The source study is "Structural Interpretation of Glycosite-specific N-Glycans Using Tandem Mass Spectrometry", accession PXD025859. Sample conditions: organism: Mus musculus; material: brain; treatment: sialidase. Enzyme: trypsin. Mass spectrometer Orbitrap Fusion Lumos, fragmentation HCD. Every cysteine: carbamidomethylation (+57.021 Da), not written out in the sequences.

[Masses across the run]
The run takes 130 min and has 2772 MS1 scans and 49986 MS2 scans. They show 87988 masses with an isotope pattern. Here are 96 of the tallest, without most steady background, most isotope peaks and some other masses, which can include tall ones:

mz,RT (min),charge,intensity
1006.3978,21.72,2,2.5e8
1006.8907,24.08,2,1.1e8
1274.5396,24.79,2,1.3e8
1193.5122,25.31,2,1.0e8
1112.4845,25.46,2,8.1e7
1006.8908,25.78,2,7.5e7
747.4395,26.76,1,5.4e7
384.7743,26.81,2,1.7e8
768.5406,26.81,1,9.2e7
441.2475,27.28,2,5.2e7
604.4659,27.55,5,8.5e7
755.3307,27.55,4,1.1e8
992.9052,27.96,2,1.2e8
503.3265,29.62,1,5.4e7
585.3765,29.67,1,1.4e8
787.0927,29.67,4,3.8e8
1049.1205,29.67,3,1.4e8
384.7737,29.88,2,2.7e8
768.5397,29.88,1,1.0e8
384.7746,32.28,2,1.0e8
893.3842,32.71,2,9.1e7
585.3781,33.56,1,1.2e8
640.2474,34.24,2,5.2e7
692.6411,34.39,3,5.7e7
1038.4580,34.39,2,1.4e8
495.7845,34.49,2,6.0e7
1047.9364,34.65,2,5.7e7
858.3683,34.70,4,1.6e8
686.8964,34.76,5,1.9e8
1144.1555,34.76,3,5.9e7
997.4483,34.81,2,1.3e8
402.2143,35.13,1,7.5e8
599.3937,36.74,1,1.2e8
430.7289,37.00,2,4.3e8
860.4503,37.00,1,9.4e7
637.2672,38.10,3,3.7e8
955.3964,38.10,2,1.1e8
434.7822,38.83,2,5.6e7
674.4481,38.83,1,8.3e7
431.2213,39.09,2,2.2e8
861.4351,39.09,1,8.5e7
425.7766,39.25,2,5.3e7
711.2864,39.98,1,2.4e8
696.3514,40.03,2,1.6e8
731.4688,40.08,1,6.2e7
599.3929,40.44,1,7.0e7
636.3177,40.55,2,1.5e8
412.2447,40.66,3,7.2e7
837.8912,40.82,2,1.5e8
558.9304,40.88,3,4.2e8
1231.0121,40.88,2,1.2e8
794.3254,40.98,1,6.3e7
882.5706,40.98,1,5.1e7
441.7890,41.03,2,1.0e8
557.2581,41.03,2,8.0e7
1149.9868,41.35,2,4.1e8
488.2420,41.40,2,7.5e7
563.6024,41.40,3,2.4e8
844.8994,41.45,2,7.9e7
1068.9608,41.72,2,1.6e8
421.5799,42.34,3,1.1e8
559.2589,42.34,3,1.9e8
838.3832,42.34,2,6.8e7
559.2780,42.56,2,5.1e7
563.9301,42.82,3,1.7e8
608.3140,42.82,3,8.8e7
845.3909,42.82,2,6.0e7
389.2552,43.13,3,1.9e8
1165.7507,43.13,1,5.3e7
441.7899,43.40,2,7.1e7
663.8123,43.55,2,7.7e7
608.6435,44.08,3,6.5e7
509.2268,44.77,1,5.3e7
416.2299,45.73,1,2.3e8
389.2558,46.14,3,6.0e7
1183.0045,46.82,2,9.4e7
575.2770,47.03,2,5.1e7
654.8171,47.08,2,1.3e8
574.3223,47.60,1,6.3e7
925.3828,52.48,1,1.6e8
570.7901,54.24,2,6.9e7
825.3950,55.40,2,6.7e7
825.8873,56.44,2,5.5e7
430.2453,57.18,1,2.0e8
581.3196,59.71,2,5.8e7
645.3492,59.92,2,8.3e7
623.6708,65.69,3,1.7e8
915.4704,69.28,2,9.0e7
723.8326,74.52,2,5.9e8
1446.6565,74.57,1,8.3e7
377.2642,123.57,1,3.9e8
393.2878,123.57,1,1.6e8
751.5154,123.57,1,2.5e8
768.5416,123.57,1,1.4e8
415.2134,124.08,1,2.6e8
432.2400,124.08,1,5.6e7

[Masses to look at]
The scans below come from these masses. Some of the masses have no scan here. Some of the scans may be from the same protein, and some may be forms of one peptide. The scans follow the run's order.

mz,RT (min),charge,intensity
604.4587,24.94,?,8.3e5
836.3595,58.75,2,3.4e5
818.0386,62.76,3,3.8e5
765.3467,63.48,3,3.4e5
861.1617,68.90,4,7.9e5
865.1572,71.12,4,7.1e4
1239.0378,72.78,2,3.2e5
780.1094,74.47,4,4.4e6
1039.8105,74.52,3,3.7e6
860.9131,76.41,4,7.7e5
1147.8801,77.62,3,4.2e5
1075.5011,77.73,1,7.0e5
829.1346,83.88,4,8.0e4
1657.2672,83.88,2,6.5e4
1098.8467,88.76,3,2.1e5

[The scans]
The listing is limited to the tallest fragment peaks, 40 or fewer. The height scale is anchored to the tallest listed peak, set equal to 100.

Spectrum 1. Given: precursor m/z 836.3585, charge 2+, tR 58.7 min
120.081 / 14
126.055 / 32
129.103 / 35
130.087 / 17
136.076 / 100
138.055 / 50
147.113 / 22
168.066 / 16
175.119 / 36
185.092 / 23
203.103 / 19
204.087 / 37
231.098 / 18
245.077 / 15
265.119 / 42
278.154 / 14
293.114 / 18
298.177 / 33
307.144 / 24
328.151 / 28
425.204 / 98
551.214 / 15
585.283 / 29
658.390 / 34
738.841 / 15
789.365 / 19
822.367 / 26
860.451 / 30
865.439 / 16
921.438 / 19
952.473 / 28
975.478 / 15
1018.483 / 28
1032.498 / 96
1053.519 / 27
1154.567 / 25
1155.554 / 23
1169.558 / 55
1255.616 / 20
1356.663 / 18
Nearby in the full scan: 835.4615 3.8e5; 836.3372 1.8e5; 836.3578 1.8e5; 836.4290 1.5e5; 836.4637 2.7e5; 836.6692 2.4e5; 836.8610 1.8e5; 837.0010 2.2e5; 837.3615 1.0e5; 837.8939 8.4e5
Candidate: T[Phospho]GTYHGDSDLQLER - weak; or TGT[Phospho]YHGDSDLQLER - very weak; or TGTY[Phospho]HGDSDLQLER - very weak
Source protein: Tubulin beta-4B chain (Tubb4b, P68372) (or a close relative)
Fragment matches under the best match: imm Y 136.076, y1 175.119, y10(2+) 585.283, y5 658.390, y7 860.451, y8 975.478, y9 1032.498, y10 1169.558

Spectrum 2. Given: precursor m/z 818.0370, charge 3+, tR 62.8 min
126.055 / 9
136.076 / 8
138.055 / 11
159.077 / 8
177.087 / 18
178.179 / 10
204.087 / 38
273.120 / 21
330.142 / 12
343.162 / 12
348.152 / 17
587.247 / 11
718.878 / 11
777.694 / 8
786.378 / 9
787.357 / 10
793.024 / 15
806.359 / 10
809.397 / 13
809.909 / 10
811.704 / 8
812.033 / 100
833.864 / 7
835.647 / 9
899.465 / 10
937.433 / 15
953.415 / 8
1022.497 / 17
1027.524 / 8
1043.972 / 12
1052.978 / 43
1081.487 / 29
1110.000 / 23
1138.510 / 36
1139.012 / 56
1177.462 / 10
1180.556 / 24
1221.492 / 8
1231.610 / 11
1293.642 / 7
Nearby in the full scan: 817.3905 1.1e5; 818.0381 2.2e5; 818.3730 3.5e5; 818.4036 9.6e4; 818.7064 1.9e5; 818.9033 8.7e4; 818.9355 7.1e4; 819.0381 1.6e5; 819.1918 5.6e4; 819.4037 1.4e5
Candidate: KEAESCDCLQGFQLTHSLGGGTG - strong
Source protein: Tubulin beta-4B chain (Tubb4b, P68372) (or a close relative)
Fragment matches: y2-18 159.077, y2 177.087, y4-18 273.120, y5-18 330.142, y5 348.152, y9 786.378, parent-18(3+) 812.033, b14(2+) 833.864, y10 899.465, y11 1027.524, b18-18(2+) 1043.972, b18(2+) 1052.978, b19(2+) 1081.487, b20(2+) 1110.000, b21(2+) 1138.510, b21(2+) iso1 1139.012, b10 1221.492, y13 1231.610

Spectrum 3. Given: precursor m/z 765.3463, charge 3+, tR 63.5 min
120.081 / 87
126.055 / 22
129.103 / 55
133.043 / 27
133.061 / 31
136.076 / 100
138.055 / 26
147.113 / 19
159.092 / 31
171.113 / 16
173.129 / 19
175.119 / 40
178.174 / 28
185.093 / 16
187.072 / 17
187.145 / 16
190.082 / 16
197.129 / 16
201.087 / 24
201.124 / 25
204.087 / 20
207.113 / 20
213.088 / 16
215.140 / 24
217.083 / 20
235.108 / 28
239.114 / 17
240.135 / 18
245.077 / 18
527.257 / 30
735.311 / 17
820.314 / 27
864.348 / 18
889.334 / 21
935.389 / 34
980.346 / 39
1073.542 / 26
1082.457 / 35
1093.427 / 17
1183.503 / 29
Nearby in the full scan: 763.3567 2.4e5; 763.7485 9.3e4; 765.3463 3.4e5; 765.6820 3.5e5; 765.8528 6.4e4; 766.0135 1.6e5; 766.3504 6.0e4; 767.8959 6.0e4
Candidate: KEAESCDCLQGFQLTHSLGGG - strong
Source protein: Tubulin beta-4B chain (Tubb4b, P68372) (or a close relative)
Fragment matches: imm F 120.081, imm C(cam) 133.043, y2 133.061, y3 190.082, b2-18 240.135, y6 527.257, b7 820.314, b8 980.346, y11 1073.542, b9 1093.427

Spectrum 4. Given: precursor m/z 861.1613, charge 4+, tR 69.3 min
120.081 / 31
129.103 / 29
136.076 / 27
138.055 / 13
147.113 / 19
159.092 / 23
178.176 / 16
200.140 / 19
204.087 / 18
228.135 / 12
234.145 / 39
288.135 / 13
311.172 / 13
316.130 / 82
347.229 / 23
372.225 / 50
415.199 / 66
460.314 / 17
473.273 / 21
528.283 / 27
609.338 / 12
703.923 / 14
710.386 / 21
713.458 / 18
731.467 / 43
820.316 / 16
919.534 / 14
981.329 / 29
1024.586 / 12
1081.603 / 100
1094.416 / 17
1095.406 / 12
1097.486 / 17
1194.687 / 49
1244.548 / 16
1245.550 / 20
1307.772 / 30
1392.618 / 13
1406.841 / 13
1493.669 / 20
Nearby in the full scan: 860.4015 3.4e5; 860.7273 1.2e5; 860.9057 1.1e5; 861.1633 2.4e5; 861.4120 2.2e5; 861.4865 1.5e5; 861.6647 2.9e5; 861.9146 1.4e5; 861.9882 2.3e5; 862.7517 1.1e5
Candidate: KEAESCDCLQ[Deamidated]GFQLTHSLGGGTGSGMGTLLISK picked at isotope +1 - very weak; or KEAESCDCLQGFQ[Deamidated]LTHSLGGGTGSGMGTLLISK picked at isotope +1 - very weak
Source protein: Tubulin beta-4B chain (Tubb4b, P68372) (or a close relative), if the peptide is right
Fragment matches under the best match: imm F 120.081, y1-18 129.103, y1 147.113, internal LGG 228.135, y2 234.145, b3-18 311.172, y3 347.229, y4 460.314, y7-18 713.458, y7 731.467, b7 820.316, y9 919.534

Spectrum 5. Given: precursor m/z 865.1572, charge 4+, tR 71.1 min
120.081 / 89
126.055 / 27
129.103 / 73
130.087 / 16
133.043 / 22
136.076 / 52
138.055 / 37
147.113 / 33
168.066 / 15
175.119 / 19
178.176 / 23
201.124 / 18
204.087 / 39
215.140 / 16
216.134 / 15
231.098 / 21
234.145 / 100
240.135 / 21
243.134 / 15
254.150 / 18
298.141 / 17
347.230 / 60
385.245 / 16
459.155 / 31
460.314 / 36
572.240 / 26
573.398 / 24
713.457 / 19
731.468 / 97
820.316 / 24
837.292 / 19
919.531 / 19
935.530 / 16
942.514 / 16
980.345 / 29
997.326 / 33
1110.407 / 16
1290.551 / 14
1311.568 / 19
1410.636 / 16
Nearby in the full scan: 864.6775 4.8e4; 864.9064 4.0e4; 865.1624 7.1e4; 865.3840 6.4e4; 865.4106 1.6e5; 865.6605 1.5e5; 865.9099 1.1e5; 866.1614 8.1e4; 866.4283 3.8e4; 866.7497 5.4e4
Candidate: KEAESCDCLQ[Deamidated]GFQ[Deamidated]LTHSLGGGTGSGM[Oxidation]GTLLISK - very weak; or KEAESCDCLQ[Deamidated]GFQ[Deamidated]LTHSLGGGTGSGM[Oxidation]GTLLLSK - very weak; or KEAESCDCLQ[Deamidated]GFQLTHSLGGGTGSGM[Oxidation]GTLLISK picked at isotope +1 - very weak; or KEAESCDCLQGFQ[Deamidated]LTHSLGGGTGSGM[Oxidation]GTLLISK picked at isotope +1 - very weak
Source protein: Tubulin beta-4B chain (Tubb4b, P68372) (or a close relative), if the peptide is right
Fragment matches under the best match: imm F 120.081, y1-18 129.103, y1-17 130.087, imm C(cam) 133.043, y1 147.113, internal SL 201.124, internal LT 215.140, y2-18 216.134, y2 234.145, b2-18 240.135, internal LQ[Deamidated] 243.134, y3 347.230, internal GTLL 385.245, y4 460.314, y5 573.398, y7-18 713.457, y7 731.468, b7 820.316, y9 935.530, b8 980.345, b25(2+) 1290.551

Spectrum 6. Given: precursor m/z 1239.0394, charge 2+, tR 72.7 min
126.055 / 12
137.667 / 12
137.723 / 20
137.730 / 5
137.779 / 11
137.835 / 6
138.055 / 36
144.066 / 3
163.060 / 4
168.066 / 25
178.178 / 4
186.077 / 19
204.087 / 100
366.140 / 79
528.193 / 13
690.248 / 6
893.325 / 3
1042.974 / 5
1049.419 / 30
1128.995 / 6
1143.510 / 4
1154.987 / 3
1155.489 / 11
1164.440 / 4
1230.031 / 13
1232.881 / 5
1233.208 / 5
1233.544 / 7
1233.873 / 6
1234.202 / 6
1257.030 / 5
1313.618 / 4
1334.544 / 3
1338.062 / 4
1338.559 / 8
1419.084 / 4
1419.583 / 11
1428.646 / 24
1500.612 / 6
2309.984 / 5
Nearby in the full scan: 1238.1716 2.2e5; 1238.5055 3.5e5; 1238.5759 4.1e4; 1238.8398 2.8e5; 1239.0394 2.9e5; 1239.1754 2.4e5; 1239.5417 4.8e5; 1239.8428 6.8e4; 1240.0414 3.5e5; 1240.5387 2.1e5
Candidate: FWEVISDEHGIDPTGTYHGDSD - weak
Source protein: Tubulin beta-4B chain (Tubb4b, P68372) (or a close relative), if the peptide is right
Fragment matches: b18(2+) 1042.974, y10 1049.419, b20(2+) 1128.995, b9 1143.510, y11 1164.440, parent-18(2+) 1230.031, b11 1313.618, y13 1334.544, b12 1428.646

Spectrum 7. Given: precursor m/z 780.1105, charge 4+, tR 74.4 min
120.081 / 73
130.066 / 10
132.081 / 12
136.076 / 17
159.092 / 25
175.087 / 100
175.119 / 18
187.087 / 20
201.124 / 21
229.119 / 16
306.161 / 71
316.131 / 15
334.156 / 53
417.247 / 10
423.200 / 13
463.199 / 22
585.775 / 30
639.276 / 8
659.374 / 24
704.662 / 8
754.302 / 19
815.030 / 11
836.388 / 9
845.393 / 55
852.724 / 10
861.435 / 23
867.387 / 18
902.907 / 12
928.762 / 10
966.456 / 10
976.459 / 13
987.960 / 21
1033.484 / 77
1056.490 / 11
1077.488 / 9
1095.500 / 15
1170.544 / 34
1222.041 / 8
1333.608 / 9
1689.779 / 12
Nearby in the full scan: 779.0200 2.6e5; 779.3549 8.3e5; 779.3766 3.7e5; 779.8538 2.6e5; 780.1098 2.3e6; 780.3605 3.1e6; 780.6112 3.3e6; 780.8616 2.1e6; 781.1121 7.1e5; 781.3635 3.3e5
Candidate: FWEVISDEHGIDPTGTYHGDSDLQ[Deamidated]LER - strong
Source protein: Tubulin beta-4B chain (Tubb4b, P68372) (or a close relative)
Fragment matches: imm F 120.081, imm Y 136.076, imm W 159.092, y1 175.119, internal IS 201.124, internal EV 229.119, a2 306.161, internal WE 316.131, b2 334.156, y3 417.247, internal HGID 423.200, b3 463.199, y10(2+) 585.775, y5 659.374, y19(3+) 704.662, y22(3+) 815.030, y15-18(2+) 836.388, y15(2+) 845.393, y23(3+) 852.724, y7 861.435, y16(2+) 902.907, y25(3+) 928.762, y8 976.459, y18(2+) 987.960, y9 1033.484, y19(2+) 1056.490, y10 1170.544, y22(2+) 1222.041, y11 1333.608, y15 1689.779

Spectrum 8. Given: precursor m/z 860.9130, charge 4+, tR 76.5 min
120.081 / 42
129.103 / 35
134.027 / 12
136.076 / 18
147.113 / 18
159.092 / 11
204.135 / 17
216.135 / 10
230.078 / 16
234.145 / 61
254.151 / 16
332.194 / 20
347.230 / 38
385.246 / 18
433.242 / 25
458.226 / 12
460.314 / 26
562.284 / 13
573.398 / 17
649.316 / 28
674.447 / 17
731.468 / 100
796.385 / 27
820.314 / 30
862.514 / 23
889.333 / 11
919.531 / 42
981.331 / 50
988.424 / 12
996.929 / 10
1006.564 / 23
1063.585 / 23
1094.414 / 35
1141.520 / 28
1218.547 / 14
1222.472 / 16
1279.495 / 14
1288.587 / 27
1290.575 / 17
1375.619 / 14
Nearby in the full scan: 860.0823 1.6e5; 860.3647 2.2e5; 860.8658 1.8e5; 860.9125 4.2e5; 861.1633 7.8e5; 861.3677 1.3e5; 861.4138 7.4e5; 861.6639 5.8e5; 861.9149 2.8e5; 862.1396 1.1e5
Candidate: KEAESCDCLQ[Deamidated]GFQLTHSLGGGTGSGMGTLLISK - very weak; or KEAESCDCLQ[Deamidated]GFQLTHSLGGGTGSGMGTLLLSK - very weak
Source protein: Tubulin beta-4B chain (Tubb4b, P68372) (or a close relative), if the peptide is right
Fragment matches under the best match: imm F 120.081, y1-18 129.103, y1 147.113, y2-18 216.135, y2 234.145, y3 347.230, internal GTLL 385.246, b4 458.226, y4 460.314, y5 573.398, y6 674.447, y7 731.468, b7 820.314, y8 862.514, y9 919.531, b17(2+) 996.929, y10 1006.564, y11 1063.585, b10 1222.472, b11 1279.495

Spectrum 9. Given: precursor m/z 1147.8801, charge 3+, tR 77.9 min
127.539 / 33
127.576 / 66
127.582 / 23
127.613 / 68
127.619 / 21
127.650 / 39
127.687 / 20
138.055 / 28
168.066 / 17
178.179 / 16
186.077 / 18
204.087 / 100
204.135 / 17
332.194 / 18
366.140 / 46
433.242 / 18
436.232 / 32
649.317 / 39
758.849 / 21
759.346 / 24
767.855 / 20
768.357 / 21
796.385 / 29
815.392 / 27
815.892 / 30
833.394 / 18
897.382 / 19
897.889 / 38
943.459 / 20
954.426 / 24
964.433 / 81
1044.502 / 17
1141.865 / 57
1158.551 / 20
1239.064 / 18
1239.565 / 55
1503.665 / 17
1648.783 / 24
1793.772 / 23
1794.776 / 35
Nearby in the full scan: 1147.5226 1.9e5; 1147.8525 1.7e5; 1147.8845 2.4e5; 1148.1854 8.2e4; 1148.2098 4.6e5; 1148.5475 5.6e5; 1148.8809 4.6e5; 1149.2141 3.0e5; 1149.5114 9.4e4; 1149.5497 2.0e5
Candidate: unknown

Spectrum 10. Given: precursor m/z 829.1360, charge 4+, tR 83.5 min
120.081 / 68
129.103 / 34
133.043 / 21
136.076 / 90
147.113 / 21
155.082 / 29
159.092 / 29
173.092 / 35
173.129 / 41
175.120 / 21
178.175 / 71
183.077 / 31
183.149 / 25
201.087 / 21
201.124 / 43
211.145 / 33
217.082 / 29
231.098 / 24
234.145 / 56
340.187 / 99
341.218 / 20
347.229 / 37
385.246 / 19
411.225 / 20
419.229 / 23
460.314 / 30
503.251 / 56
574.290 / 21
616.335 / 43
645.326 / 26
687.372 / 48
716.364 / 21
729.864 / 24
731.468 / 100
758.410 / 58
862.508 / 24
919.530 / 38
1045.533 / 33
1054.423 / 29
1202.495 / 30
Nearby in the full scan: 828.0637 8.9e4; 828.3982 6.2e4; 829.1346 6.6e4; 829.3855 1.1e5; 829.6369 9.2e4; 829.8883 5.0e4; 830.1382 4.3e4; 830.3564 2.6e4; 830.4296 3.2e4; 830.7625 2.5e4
Candidate: EAESCDCLQ[Deamidated]GFQLTHSLGGGTGSGMGTLLISK picked at isotope +1 - very weak; or EAESCDCLQGFQ[Deamidated]LTHSLGGGTGSGMGTLLISK picked at isotope +1 - very weak; or EAESCDCLQ[Deamidated]GFQ[Deamidated]LTHSLGGGTGSGMGTLLISK - very weak; or EAESCDCLQ[Deamidated]GFQ[Deamidated]LTHSLGGGTGSGMGTLLLSK - very weak
Source protein: Tubulin beta-4B chain (Tubb4b, P68372) (or a close relative)
Fragment matches under the best match: imm F 120.081, y1-18 129.103, imm C(cam) 133.043, y1 147.113, a2 173.092, b2-18 183.077, b2 201.087, y2 234.145, y3 347.229, internal GTLL 385.246, y4 460.314, y7 731.468, y8 862.508, y9 919.530

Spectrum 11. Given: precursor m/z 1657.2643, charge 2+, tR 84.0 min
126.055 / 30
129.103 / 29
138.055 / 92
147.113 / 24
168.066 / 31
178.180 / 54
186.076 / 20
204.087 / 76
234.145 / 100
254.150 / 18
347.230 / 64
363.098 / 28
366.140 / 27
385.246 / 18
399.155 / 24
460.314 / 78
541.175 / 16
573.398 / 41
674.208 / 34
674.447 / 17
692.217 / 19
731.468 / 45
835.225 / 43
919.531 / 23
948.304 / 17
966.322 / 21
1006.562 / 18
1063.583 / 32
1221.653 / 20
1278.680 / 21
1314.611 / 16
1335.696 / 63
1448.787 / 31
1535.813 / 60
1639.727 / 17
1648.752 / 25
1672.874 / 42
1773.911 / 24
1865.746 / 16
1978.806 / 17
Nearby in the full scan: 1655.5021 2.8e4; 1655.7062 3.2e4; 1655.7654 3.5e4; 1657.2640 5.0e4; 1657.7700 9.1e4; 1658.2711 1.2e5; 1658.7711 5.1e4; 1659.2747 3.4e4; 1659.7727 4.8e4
Candidate: EAESCDCLQ[Deamidated]GFQ[Deamidated]LTHSLGGGTGSGMGTLLISK - very weak; or EAESCDCLQ[Deamidated]GFQ[Deamidated]LTHSLGGGTGSGMGTLLLSK - very weak
Source protein: Tubulin beta-4B chain (Tubb4b, P68372) (or a close relative), if the peptide is right
Fragment matches under the best match: y1-18 129.103, y1 147.113, y2 234.145, y3 347.230, internal SCD 363.098, internal GTLL 385.246, b4-18 399.155, y4 460.314, y5 573.398, b6-18 674.208, y6 674.447, b6 692.217, y7 731.468, y9 919.531, y10 1006.562, y11 1063.583, y13 1221.653, y14 1278.680, y15 1335.696, y16 1448.787, y17 1535.813, parent-17(2+) 1648.752, y18 1672.874, y19 1773.911, b16 1865.746, b17 1978.806

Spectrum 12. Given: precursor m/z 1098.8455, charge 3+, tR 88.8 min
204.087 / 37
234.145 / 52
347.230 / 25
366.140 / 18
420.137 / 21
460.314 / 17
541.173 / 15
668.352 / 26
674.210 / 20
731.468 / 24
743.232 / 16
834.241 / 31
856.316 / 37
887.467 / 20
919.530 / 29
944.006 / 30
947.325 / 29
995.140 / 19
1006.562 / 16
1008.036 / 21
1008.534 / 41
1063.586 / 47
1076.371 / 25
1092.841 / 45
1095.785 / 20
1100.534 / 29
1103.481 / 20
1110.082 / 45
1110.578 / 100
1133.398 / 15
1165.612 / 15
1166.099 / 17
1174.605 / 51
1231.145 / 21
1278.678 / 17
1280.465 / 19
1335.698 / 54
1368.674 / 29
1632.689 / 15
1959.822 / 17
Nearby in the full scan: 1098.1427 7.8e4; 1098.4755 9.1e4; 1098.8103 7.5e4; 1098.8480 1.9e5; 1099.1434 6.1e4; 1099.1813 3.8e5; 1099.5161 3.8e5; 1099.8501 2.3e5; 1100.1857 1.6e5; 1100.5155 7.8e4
Candidate: EAESCDCLQ[Ammonia-loss]GFQLTHSLGGGTGSGMGTLLISK - very weak; or EAESCDCLQ[Ammonia-loss]GFQLTHSLGGGTGSGMGTLLLSK - very weak
Source protein: Tubulin beta-4B chain (Tubb4b, P68372) (or a close relative), if the peptide is right
Fragment matches under the best match: y2 234.145, y3 347.230, y4 460.314, y15(2+) 668.352, b6-18 674.210, y7 731.468, b7-18 834.241, y19(2+) 887.467, y9 919.530, y20(2+) 944.006, b8-18 947.325, y10 1006.562, y21(2+) 1008.036, y21(2+) iso1 1008.534, y11 1063.586, b9 1076.371, parent-18(3+) 1092.841, y23(2+) 1110.082, y23(2+) iso1 1110.578, b10 1133.398, y14 1278.678, b11 1280.465, y15 1335.698, b17 1959.822

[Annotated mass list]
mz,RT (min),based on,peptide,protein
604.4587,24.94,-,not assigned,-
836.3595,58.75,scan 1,T[Phospho]GTYHGDSDLQLER (site uncertain),Tubb4b (or a close relative)
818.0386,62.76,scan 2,KEAESCDCLQGFQLTHSLGGGTG,Tubb4b (or a close relative)
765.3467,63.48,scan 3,KEAESCDCLQGFQLTHSLGGG,Tubb4b (or a close relative)
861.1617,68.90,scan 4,KEAESCDCLQ[Deamidated]GFQLTHSLGGGTGSGMGTLLISK picked at isotope +1 (only a guess),"Tubb4b (or a close relative), if the peptide is right"
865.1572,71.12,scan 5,KEAESCDCLQ[Deamidated]GFQ[Deamidated]LTHSLGGGTGSGM[Oxidation]GTLLISK (only a guess),"Tubb4b (or a close relative), if the peptide is right"
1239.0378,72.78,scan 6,FWEVISDEHGIDPTGTYHGDSD (uncertain),"Tubb4b (or a close relative), if the peptide is right"
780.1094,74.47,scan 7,FWEVISDEHGIDPTGTYHGDSDLQ[Deamidated]LER,Tubb4b (or a close relative)
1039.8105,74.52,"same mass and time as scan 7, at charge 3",FWEVISDEHGIDPTGTYHGDSDLQ[Deamidated]LER,Tubb4b (or a close relative)
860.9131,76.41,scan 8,KEAESCDCLQ[Deamidated]GFQLTHSLGGGTGSGMGTLLISK (only a guess),"Tubb4b (or a close relative), if the peptide is right"
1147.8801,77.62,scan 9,not assigned,-
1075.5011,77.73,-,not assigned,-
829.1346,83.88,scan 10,EAESCDCLQ[Deamidated]GFQLTHSLGGGTGSGMGTLLISK picked at isotope +1 (I or L uncertain),Tubb4b (or a close relative)
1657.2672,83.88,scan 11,EAESCDCLQ[Deamidated]GFQ[Deamidated]LTHSLGGGTGSGMGTLLISK (only a guess),"Tubb4b (or a close relative), if the peptide is right"
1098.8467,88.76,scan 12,EAESCDCLQ[Ammonia-loss]GFQLTHSLGGGTGSGMGTLLISK (only a guess),"Tubb4b (or a close relative), if the peptide is right"

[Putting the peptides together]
- Scans 1, 2, 3, 7 and 10: 5 peptides of Tubulin beta-4B chain (Tubb4b, P68372). These scans cover residues 20-46 and 122-154 of its 445 residues. Each could also come from a close relative. Scans 4, 5, 6, 8, 11 and 12 may belong here too.